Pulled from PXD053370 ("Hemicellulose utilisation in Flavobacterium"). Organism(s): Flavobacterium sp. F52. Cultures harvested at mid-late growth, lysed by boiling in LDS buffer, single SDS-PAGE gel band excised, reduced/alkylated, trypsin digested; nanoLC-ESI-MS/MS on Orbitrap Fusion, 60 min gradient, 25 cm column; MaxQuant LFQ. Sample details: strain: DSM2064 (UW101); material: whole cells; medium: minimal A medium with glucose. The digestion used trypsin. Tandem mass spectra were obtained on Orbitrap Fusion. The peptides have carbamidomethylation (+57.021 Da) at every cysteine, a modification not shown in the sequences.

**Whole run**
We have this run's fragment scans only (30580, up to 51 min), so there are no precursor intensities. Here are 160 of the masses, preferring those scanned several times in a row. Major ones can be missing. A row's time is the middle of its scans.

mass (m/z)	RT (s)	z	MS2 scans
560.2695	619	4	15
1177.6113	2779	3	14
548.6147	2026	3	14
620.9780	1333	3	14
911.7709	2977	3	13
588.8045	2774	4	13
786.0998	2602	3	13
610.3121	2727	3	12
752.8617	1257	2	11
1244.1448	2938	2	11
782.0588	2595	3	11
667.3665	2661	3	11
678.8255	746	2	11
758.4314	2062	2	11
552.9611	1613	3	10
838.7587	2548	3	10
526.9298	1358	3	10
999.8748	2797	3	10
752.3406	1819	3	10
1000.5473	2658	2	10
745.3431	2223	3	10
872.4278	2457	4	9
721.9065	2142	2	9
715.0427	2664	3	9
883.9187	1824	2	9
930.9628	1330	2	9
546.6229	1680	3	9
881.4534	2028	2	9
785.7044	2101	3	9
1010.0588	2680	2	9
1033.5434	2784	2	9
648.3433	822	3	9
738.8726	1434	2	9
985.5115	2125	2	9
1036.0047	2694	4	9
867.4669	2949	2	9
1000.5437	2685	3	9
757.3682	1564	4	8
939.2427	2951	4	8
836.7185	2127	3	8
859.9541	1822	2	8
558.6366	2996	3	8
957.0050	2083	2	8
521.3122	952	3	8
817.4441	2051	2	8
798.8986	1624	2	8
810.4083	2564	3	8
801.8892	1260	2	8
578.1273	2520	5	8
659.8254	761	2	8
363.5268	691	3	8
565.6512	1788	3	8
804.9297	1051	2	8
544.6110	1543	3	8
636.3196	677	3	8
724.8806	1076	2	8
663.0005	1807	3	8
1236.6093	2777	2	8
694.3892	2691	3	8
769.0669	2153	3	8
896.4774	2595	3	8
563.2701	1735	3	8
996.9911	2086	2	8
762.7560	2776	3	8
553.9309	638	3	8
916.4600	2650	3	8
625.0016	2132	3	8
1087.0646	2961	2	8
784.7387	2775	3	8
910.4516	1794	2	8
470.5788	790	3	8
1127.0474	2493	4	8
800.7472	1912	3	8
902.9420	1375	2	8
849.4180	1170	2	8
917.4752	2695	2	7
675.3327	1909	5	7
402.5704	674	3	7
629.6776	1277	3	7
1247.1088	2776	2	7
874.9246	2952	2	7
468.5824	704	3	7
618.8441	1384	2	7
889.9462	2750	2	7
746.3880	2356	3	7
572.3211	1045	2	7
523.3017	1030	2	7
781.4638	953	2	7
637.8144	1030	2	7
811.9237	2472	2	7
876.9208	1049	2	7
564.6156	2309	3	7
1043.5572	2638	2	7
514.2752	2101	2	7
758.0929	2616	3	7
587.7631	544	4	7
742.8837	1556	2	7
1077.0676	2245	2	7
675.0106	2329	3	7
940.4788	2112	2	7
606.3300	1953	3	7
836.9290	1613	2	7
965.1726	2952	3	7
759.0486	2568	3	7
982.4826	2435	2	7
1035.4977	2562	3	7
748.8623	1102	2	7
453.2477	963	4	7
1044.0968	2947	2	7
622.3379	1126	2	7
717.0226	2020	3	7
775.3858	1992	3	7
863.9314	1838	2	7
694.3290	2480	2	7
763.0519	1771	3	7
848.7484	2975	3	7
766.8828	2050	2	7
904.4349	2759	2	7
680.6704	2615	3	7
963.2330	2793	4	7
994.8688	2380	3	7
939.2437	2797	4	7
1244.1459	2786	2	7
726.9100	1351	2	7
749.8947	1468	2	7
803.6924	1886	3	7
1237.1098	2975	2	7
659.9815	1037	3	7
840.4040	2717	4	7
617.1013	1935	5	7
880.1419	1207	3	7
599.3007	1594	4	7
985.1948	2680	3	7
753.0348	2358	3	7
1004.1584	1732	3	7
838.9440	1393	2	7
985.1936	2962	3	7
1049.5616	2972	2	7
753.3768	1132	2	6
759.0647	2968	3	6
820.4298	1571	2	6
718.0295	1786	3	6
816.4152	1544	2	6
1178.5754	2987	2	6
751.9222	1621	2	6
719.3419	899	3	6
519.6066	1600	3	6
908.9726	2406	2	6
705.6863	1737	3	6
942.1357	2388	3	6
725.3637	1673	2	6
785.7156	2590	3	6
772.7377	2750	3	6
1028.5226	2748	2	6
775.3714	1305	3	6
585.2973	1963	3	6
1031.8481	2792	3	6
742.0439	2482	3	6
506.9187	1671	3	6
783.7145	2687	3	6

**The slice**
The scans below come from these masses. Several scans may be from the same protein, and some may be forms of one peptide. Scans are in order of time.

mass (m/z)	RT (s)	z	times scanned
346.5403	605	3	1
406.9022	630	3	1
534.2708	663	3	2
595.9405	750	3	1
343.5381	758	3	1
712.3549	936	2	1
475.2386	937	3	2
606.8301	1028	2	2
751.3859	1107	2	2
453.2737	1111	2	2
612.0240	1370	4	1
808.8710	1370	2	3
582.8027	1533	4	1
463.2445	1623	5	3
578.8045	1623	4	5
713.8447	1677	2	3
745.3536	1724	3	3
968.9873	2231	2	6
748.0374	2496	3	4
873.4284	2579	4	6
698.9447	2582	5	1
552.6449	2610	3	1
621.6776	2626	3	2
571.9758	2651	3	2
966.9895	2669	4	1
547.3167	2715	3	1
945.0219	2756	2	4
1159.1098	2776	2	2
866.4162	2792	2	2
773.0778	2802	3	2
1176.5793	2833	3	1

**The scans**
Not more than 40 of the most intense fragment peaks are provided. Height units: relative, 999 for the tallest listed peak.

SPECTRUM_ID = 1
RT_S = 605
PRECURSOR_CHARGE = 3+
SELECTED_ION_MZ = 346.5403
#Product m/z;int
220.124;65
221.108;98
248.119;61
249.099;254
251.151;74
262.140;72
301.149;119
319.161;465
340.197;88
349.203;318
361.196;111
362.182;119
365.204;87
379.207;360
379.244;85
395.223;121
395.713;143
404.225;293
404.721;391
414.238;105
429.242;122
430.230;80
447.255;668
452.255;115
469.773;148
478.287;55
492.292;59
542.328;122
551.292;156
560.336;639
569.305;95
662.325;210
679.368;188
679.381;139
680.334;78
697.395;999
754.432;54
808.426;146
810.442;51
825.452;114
Interpretation: VLQHLKGDK
Estimated probability: 0.99
Source protein: Large ribosomal subunit protein bL21 (rplU, A0A1G5ART7, Flavobacterium anhuiense)
Explained peaks: 262.14: y2, 319.16: y3, 447.26: y4, 560.34: y5, 697.40: y6, 349.20: y6(2+), 825.45: y7, 469.77: y8(2+), 301.15: y3-H2O, 429.24: y4-H2O, 430.23: y4-NH3, 542.33: y5-H2O, 679.38: y6-H2O, 340.20: y6-H2O(2+), 808.43: y7-NH3, 404.23: y7-H2O(2+), 404.72: y7-NH3(2+), 251.15: int HL, 379.21: int LQH, 379.24: int HLK, 492.29: int LQHL

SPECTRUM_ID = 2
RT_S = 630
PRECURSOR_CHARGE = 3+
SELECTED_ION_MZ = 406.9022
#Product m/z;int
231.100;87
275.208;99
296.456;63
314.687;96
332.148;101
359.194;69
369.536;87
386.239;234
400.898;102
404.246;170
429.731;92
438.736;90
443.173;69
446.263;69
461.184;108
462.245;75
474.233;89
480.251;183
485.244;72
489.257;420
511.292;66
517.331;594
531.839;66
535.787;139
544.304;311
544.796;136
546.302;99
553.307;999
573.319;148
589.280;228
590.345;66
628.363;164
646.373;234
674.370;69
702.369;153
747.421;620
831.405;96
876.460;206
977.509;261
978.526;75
Interpretation: IKTETEIEKK
Estimated probability: 0.99
Explained peaks: 275.21: y2, 404.25: y3, 517.33: y4, 646.37: y5, 747.42: y6, 876.46: y7, 438.74: y7(2+), 977.51: y8, 489.26: y8(2+), 553.31: y9(2+), 573.32: b5, 702.37: b6, 386.24: y3-H2O, 628.36: y5-H2O, 314.69: y5-H2O(2+), 429.73: y7-H2O(2+), 480.25: y8-H2O(2+), 544.30: y9-H2O(2+), 544.80: y9-NH3(2+), 674.37: a6, 400.90: precursor-H2O(3+), 461.18: int TETE

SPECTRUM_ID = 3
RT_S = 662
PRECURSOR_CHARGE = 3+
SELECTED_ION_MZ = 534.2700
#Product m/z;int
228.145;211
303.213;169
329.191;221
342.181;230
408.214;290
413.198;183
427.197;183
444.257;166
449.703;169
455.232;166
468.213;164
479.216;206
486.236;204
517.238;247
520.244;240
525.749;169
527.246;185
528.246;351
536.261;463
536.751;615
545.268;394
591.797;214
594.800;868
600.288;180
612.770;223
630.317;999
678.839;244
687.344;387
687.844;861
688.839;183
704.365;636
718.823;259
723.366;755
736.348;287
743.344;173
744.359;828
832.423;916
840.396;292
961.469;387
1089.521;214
Interpretation: LNNAVQEQGQDTKR
Estimated probability: 0.99
Explained peaks: 303.21: y2, 704.37: y6, 832.42: y7, 961.47: y8, 1089.52: y9, 545.27: y9(2+), 594.80: y10(2+), 630.32: y11(2+), 687.34: y12(2+), 744.36: y13(2+), 536.26: y9-H2O(2+), 536.75: y9-NH3(2+)

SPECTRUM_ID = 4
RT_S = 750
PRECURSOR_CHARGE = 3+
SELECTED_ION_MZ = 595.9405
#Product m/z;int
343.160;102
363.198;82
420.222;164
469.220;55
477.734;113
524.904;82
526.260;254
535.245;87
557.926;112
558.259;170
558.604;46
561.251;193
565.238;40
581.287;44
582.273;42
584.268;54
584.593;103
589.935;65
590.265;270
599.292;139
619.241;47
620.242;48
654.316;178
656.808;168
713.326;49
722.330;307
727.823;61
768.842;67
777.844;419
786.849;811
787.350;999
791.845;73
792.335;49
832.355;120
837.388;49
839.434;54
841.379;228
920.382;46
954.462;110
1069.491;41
Interpretation: NVEMDKDN[+0.9840]GKQYSTR
Estimated probability: 0.99
Explained peaks: 363.20: y3, 526.26: y4, 654.32: y5, 839.43: y7, 420.22: y7(2+), 954.46: y8, 477.73: y8(2+), 1069.49: y9, 535.25: y9(2+), 599.29: y10(2+), 656.81: y11(2+), 722.33: y12(2+), 786.85: y13(2+), 524.90: y13(3+), 557.93: y14(3+), 343.16: b3, 832.36: b7, 469.22: y8-NH3(2+), 713.33: y12-H2O(2+), 777.84: y13-H2O(2+), 589.94: precursor-H2O(3+), 590.27: precursor-NH3(3+), 558.26: y14(3+) M+1, 787.35: y13(2+) M+1

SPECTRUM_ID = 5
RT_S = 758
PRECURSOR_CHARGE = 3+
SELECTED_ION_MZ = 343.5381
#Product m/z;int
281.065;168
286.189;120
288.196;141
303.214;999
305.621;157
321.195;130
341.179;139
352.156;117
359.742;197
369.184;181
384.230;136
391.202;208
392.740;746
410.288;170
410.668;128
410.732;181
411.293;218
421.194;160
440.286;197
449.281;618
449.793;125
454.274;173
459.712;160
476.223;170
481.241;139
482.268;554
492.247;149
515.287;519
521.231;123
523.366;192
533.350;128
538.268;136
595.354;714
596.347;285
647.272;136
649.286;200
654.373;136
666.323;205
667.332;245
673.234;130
Interpretation: MIIRPDKR
Estimated probability: 0.98
Explained peaks: 303.21: y2, 515.29: y4, 392.74: y6(2+), 449.28: y7(2+), 286.19: y2-NH3, 654.37: y5-NH3, 384.23: y6-NH3(2+), 440.29: y7-H2O(2+), 341.18: int PDK

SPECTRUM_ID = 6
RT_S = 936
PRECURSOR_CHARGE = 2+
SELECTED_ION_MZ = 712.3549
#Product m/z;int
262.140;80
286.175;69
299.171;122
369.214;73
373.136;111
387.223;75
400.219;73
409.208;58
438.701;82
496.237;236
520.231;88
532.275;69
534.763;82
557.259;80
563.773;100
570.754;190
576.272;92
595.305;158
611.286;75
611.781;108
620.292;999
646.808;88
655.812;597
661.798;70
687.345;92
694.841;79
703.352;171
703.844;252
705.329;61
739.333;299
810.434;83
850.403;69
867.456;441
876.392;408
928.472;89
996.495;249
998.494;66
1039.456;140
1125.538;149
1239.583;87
Interpretation: LANEEGSKVSFDK
Estimated probability: 0.99
Source protein: Large ribosomal subunit protein bL21 (rplU, A0A1G5ART7, Flavobacterium anhuiense)
Explained peaks: 262.14: y2, 409.21: y3, 496.24: y4, 595.31: y5, 810.43: y7, 867.46: y8, 996.50: y9, 1125.54: y10, 1239.58: y11, 620.29: y11(2+), 655.81: y12(2+), 299.17: b3, 557.26: b5, 928.47: b9, 611.29: y11-H2O(2+), 611.78: y11-NH3(2+), 646.81: y12-H2O(2+), 703.35: precursor-H2O(2+), 703.84: precursor-NH3(2+), 373.14: int NEE
Further peaks fit a co-eluting peptide: SVVTYHYGQSER (2+), giving 286.18: b3, 387.22: b4, 576.27: y5, 687.35: b6, 739.33: y6, 850.40: b7, 876.39: y7, 1039.46: y8

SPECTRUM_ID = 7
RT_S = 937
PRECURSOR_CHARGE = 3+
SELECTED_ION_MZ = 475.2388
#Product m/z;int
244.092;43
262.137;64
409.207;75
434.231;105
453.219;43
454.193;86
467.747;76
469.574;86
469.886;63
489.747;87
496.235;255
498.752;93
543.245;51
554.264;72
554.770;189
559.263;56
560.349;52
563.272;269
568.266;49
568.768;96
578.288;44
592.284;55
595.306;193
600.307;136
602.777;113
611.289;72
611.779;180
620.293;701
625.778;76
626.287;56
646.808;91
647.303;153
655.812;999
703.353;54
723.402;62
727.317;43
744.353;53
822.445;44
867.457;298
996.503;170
The same neutral mass as scan 6, at another charge and at about the same time. Recurring here: that scan's y2, y3, y4, y5, y8, y9, y11(2+) and y12(2+).
Interpretation: LANEEGSKVSFDK
Estimated probability: 0.99
Source protein: Large ribosomal subunit protein bL21 (rplU, A0A1G5ART7, Flavobacterium anhuiense)
Explained peaks: 262.14: y2, 409.21: y3, 496.24: y4, 595.31: y5, 723.40: y6, 867.46: y8, 434.23: y8(2+), 996.50: y9, 498.75: y9(2+), 563.27: y10(2+), 620.29: y11(2+), 655.81: y12(2+), 489.75: y9-H2O(2+), 554.26: y10-H2O(2+), 611.29: y11-H2O(2+), 611.78: y11-NH3(2+), 646.81: y12-H2O(2+), 647.30: y12-NH3(2+), 244.09: int NE

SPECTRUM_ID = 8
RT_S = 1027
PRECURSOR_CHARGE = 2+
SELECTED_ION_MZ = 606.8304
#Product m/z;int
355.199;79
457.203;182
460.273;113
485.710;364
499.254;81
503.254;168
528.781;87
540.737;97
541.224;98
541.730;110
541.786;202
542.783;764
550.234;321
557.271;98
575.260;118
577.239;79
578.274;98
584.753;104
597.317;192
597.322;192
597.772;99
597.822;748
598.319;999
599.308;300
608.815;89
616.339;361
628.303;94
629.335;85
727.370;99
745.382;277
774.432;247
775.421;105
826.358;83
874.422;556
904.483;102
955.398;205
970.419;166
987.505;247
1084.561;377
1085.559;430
Interpretation: KPLEELAQER
Estimated probability: 0.99
Explained peaks: 503.25: y4, 616.34: y5, 745.38: y6, 874.42: y7, 987.51: y8, 1084.56: y9, 542.78: y9(2+), 597.32: b5, 599.31: y5-NH3, 727.37: y6-H2O, 597.82: precursor-H2O(2+), 598.32: precursor-NH3(2+), 1085.56: y9 M+1

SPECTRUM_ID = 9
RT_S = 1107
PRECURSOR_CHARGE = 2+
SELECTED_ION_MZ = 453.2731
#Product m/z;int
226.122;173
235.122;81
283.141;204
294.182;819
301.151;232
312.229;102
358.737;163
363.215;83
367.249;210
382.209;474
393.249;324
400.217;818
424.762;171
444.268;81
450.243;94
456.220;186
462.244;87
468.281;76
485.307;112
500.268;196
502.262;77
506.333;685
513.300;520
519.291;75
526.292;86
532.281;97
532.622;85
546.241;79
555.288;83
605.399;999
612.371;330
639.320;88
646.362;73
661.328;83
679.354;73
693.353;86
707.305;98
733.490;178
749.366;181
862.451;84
Interpretation: GDKVIVFK
Estimated probability: 0.99
Source protein: Large ribosomal subunit protein bL21 (rplU, A0A1G5ART7, Flavobacterium anhuiense)
Explained peaks: 294.18: y2, 393.25: y3, 506.33: y4, 605.40: y5, 733.49: y6, 367.25: y6(2+), 424.76: y7(2+), 301.15: b3, 400.22: b4, 513.30: b5, 612.37: b6, 358.74: y6-NH3(2+), 283.14: b3-H2O, 382.21: b4-H2O, 485.31: a5, 444.27: precursor-H2O(2+), 312.23: int VIV
Further peaks fit a co-eluting peptide: SKPHLNIGTIGHVDHGK (4+), giving 450.24: b4, 456.22: y4, 555.29: y5, 749.37: y7, 862.45: y8

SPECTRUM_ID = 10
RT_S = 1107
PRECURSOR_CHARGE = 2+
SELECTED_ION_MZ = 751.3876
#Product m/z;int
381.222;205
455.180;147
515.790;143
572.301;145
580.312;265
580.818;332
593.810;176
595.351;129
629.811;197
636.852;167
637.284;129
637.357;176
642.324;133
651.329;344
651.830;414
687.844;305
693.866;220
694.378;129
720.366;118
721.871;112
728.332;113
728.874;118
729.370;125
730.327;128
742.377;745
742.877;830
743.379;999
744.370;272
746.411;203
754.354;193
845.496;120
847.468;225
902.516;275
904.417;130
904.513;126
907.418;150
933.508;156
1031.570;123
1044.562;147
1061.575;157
Interpretation: DNLQTEIVWQQK
Estimated probability: 0.35
Source protein: isochorismate synthase (pchA, A0AAC9GJ34, Flavobacterium anhuiense), if the peptide is right
Explained peaks: 1031.57: y8, 580.31: y9(2+), 636.85: y10(2+), 693.87: y11(2+), 742.38: precursor-H2O(2+), 742.88: precursor-NH3(2+), 580.82: y9(2+) M+1, 637.36: y10(2+) M+1, 743.38: precursor-NH3(2+) M+1

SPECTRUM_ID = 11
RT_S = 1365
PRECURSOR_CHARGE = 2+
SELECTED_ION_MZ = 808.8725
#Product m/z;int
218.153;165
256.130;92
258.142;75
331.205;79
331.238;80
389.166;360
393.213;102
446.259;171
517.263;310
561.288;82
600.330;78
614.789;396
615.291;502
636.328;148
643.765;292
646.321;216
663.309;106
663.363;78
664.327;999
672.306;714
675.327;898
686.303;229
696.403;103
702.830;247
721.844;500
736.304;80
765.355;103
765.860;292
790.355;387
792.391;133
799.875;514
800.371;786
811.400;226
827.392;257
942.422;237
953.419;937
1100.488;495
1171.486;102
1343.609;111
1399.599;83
Interpretation: SSVDKFYDNDDLAK
Estimated probability: 0.99
Explained peaks: 218.15: y2, 331.24: y3, 446.26: y4, 561.29: y5, 675.33: y6, 790.36: y7, 953.42: y8, 1100.49: y9, 614.79: y10(2+), 1343.61: y11, 672.31: y11(2+), 721.84: y12(2+), 765.36: y13(2+), 389.17: b4, 517.26: b5, 664.33: b6, 827.39: b7, 942.42: b8, 1171.49: b10, 643.77: b11(2+), 1399.60: b12, 663.31: y11-H2O(2+), 256.13: b3-H2O, 646.32: b6-H2O, 799.88: precursor-H2O(2+), 800.37: precursor-NH3(2+), 615.29: y10(2+) M+1

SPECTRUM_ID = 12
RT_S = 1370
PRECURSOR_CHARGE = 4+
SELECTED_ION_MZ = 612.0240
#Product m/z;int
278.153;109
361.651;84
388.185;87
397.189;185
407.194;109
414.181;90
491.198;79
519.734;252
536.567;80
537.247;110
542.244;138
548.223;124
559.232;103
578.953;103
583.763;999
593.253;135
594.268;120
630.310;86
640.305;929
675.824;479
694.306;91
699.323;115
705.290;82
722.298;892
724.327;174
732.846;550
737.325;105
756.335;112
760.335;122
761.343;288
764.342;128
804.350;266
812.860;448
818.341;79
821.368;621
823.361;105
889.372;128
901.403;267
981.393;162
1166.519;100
Interpretation: YGEKDEVCNAIGAHHDEIEMK
Estimated probability: 0.95
Explained peaks: 278.15: y2, 407.19: y3, 764.34: y6, 901.40: y7, 519.73: y8(2+), 1166.52: y10, 583.76: y10(2+), 640.31: y11(2+), 675.82: y12(2+), 732.85: y13(2+), 812.86: y14(2+), 542.24: y14(3+), 699.32: y18(3+), 761.34: y20(3+), 593.25: b5, 722.30: b6, 361.65: b6(2+), 821.37: b7, 981.39: b8, 491.20: b8(2+), 548.22: b9(2+), 724.33: y13-NH3(2+), 694.31: a6

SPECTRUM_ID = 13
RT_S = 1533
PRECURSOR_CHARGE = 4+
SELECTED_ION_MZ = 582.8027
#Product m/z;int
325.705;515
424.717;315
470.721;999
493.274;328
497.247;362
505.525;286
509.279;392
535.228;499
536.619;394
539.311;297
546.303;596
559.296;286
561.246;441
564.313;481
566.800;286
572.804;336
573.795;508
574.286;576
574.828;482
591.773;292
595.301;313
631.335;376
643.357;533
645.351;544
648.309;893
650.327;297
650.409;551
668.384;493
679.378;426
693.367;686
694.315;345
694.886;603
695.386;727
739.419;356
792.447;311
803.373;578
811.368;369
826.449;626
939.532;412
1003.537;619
Interpretation: M[+15.9949]YHLLEHVGTKPNVFYHVK
Estimated probability: 0.90
Explained peaks: 546.30: y4, 693.37: y5, 792.45: y6, 1003.54: y8, 645.35: y11(2+), 694.89: y12(2+), 509.28: y13(3+), 561.25: b4, 803.37: b6, 470.72: b7(2+), 497.25: b4-CH4SO, 566.80: precursor-CH4SO(4+), 493.27: int HLLE, 695.39: y12(2+) M+1

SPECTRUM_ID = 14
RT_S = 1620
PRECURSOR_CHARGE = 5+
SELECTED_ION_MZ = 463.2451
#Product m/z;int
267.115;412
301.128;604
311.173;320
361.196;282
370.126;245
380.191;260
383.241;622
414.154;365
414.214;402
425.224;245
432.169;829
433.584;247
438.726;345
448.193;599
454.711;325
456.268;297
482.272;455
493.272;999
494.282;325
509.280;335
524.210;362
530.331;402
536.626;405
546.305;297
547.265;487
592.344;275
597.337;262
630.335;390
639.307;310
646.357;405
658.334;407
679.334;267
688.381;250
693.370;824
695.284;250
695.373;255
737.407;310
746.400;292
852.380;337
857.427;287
Against scan 13, this peptide measures about 15.99 Da lighter. Shared peaks include scan 13's y4, y5 and y13(3+).
Interpretation: MYHLLEHVGTKPNVFYHVK
Estimated probability: 0.90
Explained peaks: 383.24: y3, 546.31: y4, 693.37: y5, 509.28: y13(3+), 432.17: b3, 658.33: b5, 414.15: b3-H2O, 267.12: a2, 311.17: int PNV, 380.19: int LEH, 414.21: int YHL, 547.27: int VFYH

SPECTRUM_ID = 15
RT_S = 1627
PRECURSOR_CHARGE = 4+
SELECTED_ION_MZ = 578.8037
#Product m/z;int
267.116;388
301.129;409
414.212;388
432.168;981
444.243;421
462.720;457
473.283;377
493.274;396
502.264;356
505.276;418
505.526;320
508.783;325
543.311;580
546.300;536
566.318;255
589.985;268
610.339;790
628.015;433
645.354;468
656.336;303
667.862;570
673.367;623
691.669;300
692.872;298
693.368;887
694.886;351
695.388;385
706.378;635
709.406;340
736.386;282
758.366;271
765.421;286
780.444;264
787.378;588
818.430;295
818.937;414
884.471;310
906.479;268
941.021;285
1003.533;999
Same neutral mass as scan 14, at another charge and at about the same time. Shared peaks include that scan's b3, y4 and y5.
Interpretation: MYHLLEHVGTKPNVFYHVK
Estimated probability: 0.99
Explained peaks: 546.30: y4, 693.37: y5, 906.48: y7, 1003.53: y8, 502.26: y8(2+), 566.32: y9(2+), 645.35: y11(2+), 694.89: y12(2+), 884.47: y15(2+), 589.99: y15(3+), 941.02: y16(2+), 673.37: y17(3+), 505.28: y17(4+), 432.17: b3, 787.38: b6, 462.72: b7(2+), 818.94: y14-H2O(2+), 267.12: a2, 301.13: int YH, 414.21: int YHL, 493.27: int HLLE, 505.53: y17(4+) M+1, 695.39: y12(2+) M+1

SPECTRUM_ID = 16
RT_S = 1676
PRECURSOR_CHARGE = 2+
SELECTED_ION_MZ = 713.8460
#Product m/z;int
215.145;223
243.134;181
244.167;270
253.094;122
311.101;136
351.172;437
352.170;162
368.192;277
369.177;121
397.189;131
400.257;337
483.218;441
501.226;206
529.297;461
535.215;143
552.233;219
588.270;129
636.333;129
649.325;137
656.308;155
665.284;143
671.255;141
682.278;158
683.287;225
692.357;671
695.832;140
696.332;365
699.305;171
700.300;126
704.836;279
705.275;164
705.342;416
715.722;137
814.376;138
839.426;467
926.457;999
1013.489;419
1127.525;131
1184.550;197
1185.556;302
Interpretation: ELGNSSFYEGVPK
Estimated probability: 0.99
Explained peaks: 244.17: y2, 400.26: y4, 529.30: y5, 692.36: y6, 839.43: y7, 926.46: y8, 1013.49: y9, 1127.53: y10, 1184.55: y11, 649.33: y12(2+), 243.13: b2, 501.23: b5, 588.27: b6, 483.22: b5-H2O, 704.84: precursor-H2O(2+), 705.34: precursor-NH3(2+)

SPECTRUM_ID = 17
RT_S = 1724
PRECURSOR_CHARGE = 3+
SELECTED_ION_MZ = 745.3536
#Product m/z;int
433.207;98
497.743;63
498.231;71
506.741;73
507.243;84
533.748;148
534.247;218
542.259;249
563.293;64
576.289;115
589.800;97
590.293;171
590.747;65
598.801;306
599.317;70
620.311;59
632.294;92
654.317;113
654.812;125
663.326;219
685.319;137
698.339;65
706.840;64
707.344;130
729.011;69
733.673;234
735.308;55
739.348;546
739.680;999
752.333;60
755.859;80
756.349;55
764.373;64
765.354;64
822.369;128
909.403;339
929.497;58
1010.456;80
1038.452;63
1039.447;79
Interpretation: none found

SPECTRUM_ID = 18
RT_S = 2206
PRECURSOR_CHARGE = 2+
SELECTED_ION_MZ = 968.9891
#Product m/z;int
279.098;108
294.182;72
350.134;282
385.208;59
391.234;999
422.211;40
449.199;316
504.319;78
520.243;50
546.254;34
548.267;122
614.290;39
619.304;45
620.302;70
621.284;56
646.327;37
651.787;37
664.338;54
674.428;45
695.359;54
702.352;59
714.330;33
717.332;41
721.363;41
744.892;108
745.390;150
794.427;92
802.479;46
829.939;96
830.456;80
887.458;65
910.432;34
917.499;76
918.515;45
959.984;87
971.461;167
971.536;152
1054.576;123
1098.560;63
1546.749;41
Interpretation: YDAVVATYHDQGLIPFK
Estimated probability: 0.99
Source protein: 4-hydroxythreonine-4-phosphate dehydrogenase PdxA (BWK62_05850, A0A246GBM7, Flavobacterium columnare)
Explained peaks: 294.18: y2, 391.23: y3, 504.32: y4, 674.43: y6, 802.48: y7, 917.50: y8, 1054.58: y9, 695.36: y12(2+), 744.89: y13(2+), 794.43: y14(2+), 829.94: y15(2+), 887.46: y16(2+), 279.10: b2, 350.13: b3, 449.20: b4, 548.27: b5, 619.30: b6, 717.33: b13(2+), 1546.75: b14, 702.35: b7-H2O, 651.79: b12-H2O(2+), 959.98: precursor-H2O(2+), 385.21: int DAVV, 745.39: y13(2+) M+1

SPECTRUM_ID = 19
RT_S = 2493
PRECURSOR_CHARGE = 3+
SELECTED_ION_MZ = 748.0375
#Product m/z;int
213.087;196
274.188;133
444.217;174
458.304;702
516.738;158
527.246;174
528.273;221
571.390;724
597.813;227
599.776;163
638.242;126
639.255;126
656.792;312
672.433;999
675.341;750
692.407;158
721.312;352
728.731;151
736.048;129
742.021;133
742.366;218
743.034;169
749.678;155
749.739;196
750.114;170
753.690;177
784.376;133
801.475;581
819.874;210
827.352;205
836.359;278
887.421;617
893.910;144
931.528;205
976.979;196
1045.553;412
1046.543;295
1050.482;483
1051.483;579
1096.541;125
Interpretation: IREEFPDYFDEETLALVR
Estimated probability: 0.99
Explained peaks: 274.19: y2, 458.30: y4, 571.39: y5, 672.43: y6, 801.48: y7, 1045.55: y9, 784.38: y13(2+), 528.27: b4, 675.34: b5, 887.42: b7, 444.22: b7(2+), 1050.48: b8, 656.79: b10(2+), 721.31: b11(2+), 836.36: b13(2+), 516.74: b8-H2O(2+), 827.35: b13-H2O(2+), 742.02: precursor-H2O(3+), 742.37: precursor-NH3(3+), 213.09: int PD, 638.24: int PDYFD, 1051.48: b8 M+1

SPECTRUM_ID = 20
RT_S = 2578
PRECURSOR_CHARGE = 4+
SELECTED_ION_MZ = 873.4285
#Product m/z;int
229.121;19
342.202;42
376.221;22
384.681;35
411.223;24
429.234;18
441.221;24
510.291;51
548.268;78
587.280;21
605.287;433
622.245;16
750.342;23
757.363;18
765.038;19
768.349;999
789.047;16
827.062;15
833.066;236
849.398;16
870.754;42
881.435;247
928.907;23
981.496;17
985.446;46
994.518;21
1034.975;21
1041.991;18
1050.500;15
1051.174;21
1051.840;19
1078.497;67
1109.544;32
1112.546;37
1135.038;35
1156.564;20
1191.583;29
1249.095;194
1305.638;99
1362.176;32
Interpretation: DLLSVLTAASHKLDHSEGSFDSADLIYGGDTQK
Estimated probability: 0.90
Explained peaks: 376.22: y3, 548.27: y5, 605.29: y6, 768.35: y7, 384.68: y7(2+), 881.44: y8, 441.22: y8(2+), 994.52: y9, 1109.54: y10, 1050.50: y30(3+), 229.12: b2, 342.20: b3, 429.23: b4, 981.50: b19(2+), 1112.55: b21(2+), 1191.58: b23(2+), 1249.10: b24(2+), 833.07: b24(3+), 1305.64: b25(2+), 870.75: b25(3+), 1362.18: b26(2+), 587.28: y6-H2O, 750.34: y7-H2O, 411.22: b4-H2O, 510.29: b5-H2O

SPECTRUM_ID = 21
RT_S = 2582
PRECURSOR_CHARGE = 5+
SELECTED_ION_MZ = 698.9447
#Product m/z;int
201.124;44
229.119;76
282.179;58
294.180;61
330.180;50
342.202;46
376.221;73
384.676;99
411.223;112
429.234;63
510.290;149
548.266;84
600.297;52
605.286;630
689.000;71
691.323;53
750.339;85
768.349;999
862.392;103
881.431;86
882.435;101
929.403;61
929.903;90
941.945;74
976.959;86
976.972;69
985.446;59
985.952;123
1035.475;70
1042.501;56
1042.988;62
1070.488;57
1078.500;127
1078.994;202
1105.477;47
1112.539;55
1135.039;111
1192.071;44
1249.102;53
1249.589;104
Same neutral mass as scan 20, in a different charge state and at about the same time. Recurring here: scan 20's b21(2+), b24(2+), y3, y5, y6, y7, y7(2+) and y8.
Interpretation: DLLSVLTAASHKLDHSEGSFDSADLIYGGDTQK
Estimated probability: 0.90
Explained peaks: 376.22: y3, 548.27: y5, 605.29: y6, 768.35: y7, 384.68: y7(2+), 881.43: y8, 1192.07: y22(2+), 229.12: b2, 342.20: b3, 429.23: b4, 1112.54: b21(2+), 1249.10: b24(2+), 750.34: y7-H2O, 1249.59: y12-H2O, 411.22: b4-H2O, 510.29: b5-H2O, 201.12: a2

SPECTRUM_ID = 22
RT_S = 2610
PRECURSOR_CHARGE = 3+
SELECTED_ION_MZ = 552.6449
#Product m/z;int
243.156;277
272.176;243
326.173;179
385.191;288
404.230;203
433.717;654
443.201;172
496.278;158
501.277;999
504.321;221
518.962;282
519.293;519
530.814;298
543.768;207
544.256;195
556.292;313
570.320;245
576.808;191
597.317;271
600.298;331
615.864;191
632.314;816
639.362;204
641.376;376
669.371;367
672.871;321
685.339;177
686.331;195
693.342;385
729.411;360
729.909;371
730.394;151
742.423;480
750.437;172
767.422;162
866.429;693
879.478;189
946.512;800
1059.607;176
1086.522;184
Interpretation: no peptide assigned

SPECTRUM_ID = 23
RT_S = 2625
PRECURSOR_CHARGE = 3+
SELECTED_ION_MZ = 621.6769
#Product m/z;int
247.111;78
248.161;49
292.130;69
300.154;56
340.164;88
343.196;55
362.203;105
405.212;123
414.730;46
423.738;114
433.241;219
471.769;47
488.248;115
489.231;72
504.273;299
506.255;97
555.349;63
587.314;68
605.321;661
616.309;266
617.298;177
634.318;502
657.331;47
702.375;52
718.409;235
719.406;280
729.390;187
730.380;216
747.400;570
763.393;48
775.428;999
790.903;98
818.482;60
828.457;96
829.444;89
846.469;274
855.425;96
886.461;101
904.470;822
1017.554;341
Interpretation: QYLTQIVIEGITAAGGTK
Estimated probability: 0.99
Source protein: Large ribosomal subunit protein bL21 (rplU, A0A1G5ART7, Flavobacterium anhuiense)
Explained peaks: 248.16: y2, 362.20: y4, 433.24: y5, 504.27: y6, 605.32: y7, 718.41: y8, 775.43: y9, 904.47: y10, 1017.55: y11, 292.13: b2, 405.21: b3, 506.26: b4, 634.32: b5, 747.40: b6, 846.47: b7, 587.31: y7-H2O, 886.46: y10-H2O, 488.25: b4-H2O, 489.23: b4-NH3, 616.31: b5-H2O, 617.30: b5-NH3, 729.39: b6-H2O, 730.38: b6-NH3, 828.46: b7-H2O, 829.44: b7-NH3, 719.41: a6, 300.15: int IEG, 343.20: int LTQ

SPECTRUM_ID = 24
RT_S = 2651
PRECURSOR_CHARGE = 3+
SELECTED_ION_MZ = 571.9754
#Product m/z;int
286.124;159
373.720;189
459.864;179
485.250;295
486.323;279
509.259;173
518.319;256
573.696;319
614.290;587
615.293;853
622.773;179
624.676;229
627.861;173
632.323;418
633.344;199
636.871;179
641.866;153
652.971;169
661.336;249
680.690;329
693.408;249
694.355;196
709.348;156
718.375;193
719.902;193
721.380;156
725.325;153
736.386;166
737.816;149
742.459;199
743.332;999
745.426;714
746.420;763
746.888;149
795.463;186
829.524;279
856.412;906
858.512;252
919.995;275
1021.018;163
Interpretation: INKFELLLEEYFR
Estimated probability: 0.90
Explained peaks: 485.25: y3, 614.29: y4, 743.33: y5, 856.41: y6, 745.43: b6, 858.51: b7, 725.33: y5-H2O

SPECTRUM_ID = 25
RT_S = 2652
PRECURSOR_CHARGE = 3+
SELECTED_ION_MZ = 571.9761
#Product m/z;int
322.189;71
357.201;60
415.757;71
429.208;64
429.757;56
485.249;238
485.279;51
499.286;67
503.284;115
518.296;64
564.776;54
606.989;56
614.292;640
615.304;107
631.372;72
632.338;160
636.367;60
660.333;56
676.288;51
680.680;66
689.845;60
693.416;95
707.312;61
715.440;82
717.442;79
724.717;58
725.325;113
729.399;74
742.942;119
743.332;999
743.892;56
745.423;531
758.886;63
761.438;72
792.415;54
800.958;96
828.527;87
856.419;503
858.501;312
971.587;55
The same precursor as scan 24 and at about the same time. Recurring here: that scan's b6, b7, y3, y4, y5 and y6.
Interpretation: INKFELLLEEYFR
Estimated probability: 0.99
Explained peaks: 322.19: y2, 485.25: y3, 614.29: y4, 743.33: y5, 856.42: y6, 743.89: y11(2+), 632.34: b5, 745.42: b6, 858.50: b7, 429.76: b7(2+), 971.59: b8, 725.33: y5-H2O, 792.42: y12-NH3(2+), 485.28: b4-H2O, 615.30: b5-NH3, 503.28: int FELL, 518.30: int KFEL

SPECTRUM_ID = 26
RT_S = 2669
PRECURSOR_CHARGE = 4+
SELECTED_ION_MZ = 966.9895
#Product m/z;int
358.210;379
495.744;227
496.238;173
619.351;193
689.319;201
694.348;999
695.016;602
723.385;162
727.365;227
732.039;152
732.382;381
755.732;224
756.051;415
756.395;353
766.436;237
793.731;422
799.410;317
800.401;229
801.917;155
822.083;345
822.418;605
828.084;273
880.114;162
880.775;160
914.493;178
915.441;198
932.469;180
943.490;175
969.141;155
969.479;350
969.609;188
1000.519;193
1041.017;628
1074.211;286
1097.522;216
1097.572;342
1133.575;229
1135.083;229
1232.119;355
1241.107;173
Interpretation: MPVNPSVHQPMGLLHGGASVALAESVGSAASFFFINPK
Estimated probability: 0.60
Source protein: Uncharacterized domain 1-containing protein (SAMN02927916_2724, A0ABY0LTM8, Flavobacterium anhuiense), if the peptide is right
Explained peaks: 358.21: y3, 495.74: b9(2+), 1041.02: b21(2+), 694.35: b21(3+), 1097.57: b22(2+), 732.04: b22(3+), 755.73: b23(3+), 1241.11: b25(2+), 932.47: b29(3+), 727.37: y14-H2O(2+), 1232.12: b25-H2O(2+)

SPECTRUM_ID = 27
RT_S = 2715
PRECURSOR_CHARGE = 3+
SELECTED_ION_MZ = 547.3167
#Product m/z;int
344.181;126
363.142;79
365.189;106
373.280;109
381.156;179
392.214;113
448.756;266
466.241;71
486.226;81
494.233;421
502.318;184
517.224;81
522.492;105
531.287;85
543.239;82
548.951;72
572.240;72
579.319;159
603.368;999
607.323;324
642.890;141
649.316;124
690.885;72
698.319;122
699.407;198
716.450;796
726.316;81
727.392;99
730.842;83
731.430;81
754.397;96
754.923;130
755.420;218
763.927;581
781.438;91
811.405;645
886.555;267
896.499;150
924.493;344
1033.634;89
Interpretation: IENHIFGIITELLK
Estimated probability: 0.99
Explained peaks: 373.28: y3, 502.32: y4, 603.37: y5, 716.45: y6, 886.56: y8, 1033.63: y9, 699.41: y12(2+), 763.93: y13(2+), 494.23: b4, 607.32: b5, 754.40: b6, 811.41: b7, 924.49: b8, 690.89: b12(2+), 754.92: y13-H2O(2+), 755.42: y13-NH3(2+), 466.24: a4, 579.32: a5, 896.50: a8, 344.18: int ITE, 365.19: int NHI

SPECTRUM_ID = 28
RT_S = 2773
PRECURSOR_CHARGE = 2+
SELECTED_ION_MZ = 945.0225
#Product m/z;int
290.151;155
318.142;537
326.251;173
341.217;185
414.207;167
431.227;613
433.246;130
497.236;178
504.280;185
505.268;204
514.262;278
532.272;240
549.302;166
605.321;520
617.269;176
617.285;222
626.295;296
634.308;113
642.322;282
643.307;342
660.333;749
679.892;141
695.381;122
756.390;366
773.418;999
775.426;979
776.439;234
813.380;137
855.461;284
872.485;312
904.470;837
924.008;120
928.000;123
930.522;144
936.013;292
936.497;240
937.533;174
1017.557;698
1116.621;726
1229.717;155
Relative to scan 23, the neutral mass is about 26.02 Da heavier. The peaks in common include scan 23's y5, y6, y7, y9, y10 and y11. Moved by the same mass: scan 23's b3 to 431.23, b4 to 532.27, b5 to 660.33, b6 to 773.42, b7 to 872.49.
Interpretation: [+26.0157]-QYLTQIVIEGITAAGGTK
Estimated probability: 0.90
Source protein: Large ribosomal subunit protein bL21 (rplU, A0A1G5ART7, Flavobacterium anhuiense)
Explained peaks: 433.25: y5, 504.28: y6, 605.32: y7, 775.43: y9, 904.47: y10, 1017.56: y11, 1116.62: y12, 1229.72: y13, 318.14: b2, 431.23: b3, 532.27: b4, 660.33: b5, 773.42: b6, 872.49: b7, 414.21: b3-NH3, 514.26: b4-H2O, 642.32: b5-H2O, 643.31: b5-NH3, 756.39: b6-NH3, 855.46: b7-NH3, 290.15: a2, 936.01: precursor-H2O(2+), 936.50: precursor-NH3(2+), 341.22: int QIV

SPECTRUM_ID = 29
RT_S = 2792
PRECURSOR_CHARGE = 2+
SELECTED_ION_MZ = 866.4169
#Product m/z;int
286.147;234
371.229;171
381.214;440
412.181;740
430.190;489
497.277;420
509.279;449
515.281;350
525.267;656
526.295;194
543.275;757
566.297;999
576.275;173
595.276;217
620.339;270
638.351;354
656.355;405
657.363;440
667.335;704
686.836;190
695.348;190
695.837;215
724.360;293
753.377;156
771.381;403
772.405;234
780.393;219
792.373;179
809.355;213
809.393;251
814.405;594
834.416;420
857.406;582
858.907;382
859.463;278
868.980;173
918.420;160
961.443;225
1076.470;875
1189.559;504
Interpretation: NGLGSILDM[+15.9949]FTGGAFSK picked at isotope +1
Estimated probability: 0.90
Source protein: Protein translocase subunit SecY (secY, A0A1G5J7X1, Flavobacterium anhuiense)
Explained peaks: 381.21: y3, 509.28: y5, 566.30: y6, 667.34: y7, 814.41: y8, 961.44: y9, 1076.47: y10, 1189.56: y11, 595.28: y11(2+), 695.35: y13(2+), 780.39: y15(2+), 686.84: y13-NH3(2+), 771.38: y15-H2O(2+), 412.18: b5-NH3, 525.27: b6-NH3, 638.35: b7-NH3, 753.38: b8-NH3, 857.41: precursor-NH3(2+), 371.23: int LGSI

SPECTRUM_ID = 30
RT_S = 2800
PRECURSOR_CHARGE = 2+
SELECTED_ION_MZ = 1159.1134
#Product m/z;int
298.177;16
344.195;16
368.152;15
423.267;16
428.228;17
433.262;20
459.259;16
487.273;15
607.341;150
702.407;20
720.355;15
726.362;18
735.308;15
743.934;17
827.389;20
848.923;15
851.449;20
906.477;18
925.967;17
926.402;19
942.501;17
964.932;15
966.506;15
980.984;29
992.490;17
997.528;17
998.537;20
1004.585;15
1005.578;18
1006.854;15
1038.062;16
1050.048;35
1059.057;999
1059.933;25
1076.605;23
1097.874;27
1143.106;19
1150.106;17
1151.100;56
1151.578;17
Interpretation: TVPPLNDLFNMAGLNLPSYLK
Estimated probability: 0.90
Explained peaks: 423.27: y3, 607.34: y5, 1004.59: y9, 1059.06: y19(2+), 298.18: b3, 997.53: b9, 702.41: y6-H2O, 1050.05: y19-H2O(2+), 720.36: b7-NH3, 1150.11: precursor-H2O(2+), 998.54: b9 M+1

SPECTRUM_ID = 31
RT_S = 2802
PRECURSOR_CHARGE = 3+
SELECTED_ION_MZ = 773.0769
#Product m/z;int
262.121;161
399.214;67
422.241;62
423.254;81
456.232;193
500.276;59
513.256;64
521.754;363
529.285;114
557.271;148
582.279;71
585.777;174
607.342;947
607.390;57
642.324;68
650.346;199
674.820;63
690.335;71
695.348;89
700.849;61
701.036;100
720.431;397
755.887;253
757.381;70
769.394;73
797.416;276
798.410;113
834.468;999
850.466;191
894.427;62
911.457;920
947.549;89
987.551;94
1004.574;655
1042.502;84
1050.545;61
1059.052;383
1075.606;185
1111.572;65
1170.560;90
Same neutral mass as scan 30, at another charge and at about the same time. The peaks in common include that scan's y5, y9 and y19(2+).
Interpretation: TVPPLNDLFNMAGLNLPSYLK
Estimated probability: 0.99
Explained peaks: 423.25: y3, 607.34: y5, 720.43: y6, 834.47: y7, 947.55: y8, 1004.57: y9, 1075.61: y10, 1059.05: y19(2+), 850.47: b8, 1111.57: b10, 987.55: y9-NH3, 1050.55: y19-NH3(2+), 650.35: int PPLNDL

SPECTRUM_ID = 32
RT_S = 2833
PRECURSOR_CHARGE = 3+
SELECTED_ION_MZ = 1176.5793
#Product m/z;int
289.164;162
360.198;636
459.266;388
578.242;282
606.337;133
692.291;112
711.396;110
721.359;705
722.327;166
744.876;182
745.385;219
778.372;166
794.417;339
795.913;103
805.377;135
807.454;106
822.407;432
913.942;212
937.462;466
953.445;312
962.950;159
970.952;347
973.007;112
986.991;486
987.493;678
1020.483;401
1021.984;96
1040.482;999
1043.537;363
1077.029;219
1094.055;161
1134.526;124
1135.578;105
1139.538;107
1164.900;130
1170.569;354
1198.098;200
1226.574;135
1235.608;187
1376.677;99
Interpretation: EYEGVNLDTLQLLVDNGVITDSVSMTDFVANR
Estimated probability: 0.99
Explained peaks: 289.16: y2, 360.20: y3, 459.27: y4, 606.34: y5, 721.36: y6, 822.41: y7, 953.45: y8, 1040.48: y9, 1139.54: y10, 1226.57: y11, 778.37: y14(2+), 970.95: y18(2+), 1020.48: y19(2+), 1077.03: y20(2+), 578.24: b5, 692.29: b6, 805.38: b7, 1134.53: b10, 1170.57: precursor-H2O(3+)

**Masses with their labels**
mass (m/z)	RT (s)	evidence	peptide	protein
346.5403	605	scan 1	VLQHLKGDK	rplU
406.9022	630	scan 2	IKTETEIEKK	-
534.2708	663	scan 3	LNNAVQEQGQDTKR	-
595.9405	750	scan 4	NVEMDKDN[+0.9840]GKQYSTR	-
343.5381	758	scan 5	MIIRPDKR	-
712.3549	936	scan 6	LANEEGSKVSFDK	rplU
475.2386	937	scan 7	LANEEGSKVSFDK	rplU
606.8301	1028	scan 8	KPLEELAQER	-
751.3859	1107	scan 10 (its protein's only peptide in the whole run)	DNLQTEIVWQQK (only a guess)	pchA, if the peptide is right (rests on one peptide)
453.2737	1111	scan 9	GDKVIVFK	rplU
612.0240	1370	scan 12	YGEKDEVCNAIGAHHDEIEMK	-
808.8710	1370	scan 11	SSVDKFYDNDDLAK	-
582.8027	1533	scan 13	M[+15.9949]YHLLEHVGTKPNVFYHVK	-
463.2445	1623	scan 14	MYHLLEHVGTKPNVFYHVK	-
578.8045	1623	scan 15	MYHLLEHVGTKPNVFYHVK	-
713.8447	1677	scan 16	ELGNSSFYEGVPK	-
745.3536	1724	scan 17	unknown	-
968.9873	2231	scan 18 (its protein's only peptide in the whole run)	YDAVVATYHDQGLIPFK	4-hydroxythreonine-4-phosphate dehydrogenase PdxA (A0A246GBM7) (rests on one peptide)
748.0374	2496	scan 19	IREEFPDYFDEETLALVR	-
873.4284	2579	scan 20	DLLSVLTAASHKLDHSEGSFDSADLIYGGDTQK	-
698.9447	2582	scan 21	DLLSVLTAASHKLDHSEGSFDSADLIYGGDTQK	-
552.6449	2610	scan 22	unknown	-
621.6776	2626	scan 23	QYLTQIVIEGITAAGGTK	rplU
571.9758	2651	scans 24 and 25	INKFELLLEEYFR	-
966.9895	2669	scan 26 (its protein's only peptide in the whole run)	MPVNPSVHQPMGLLHGGASVALAESVGSAASFFFINPK (uncertain)	Uncharacterized domain 1-containing protein (A0ABY0LTM8), if the peptide is right (rests on one peptide)
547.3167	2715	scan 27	IENHIFGIITELLK	-
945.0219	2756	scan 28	[+26.0157]-QYLTQIVIEGITAAGGTK	rplU
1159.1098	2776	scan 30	TVPPLNDLFNMAGLNLPSYLK	-
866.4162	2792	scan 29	NGLGSILDM[+15.9949]FTGGAFSK picked at isotope +1	secY
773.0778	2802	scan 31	TVPPLNDLFNMAGLNLPSYLK	-
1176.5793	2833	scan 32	EYEGVNLDTLQLLVDNGVITDSVSMTDFVANR	-

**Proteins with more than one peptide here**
- Scans 1, 6, 7, 9, 23 and 28: 4 peptides of Large ribosomal subunit protein bL21 (rplU, A0A1G5ART7, Flavobacterium anhuiense). These scans cover residues 25-37, 63-76 and 91-108 of its 147 residues.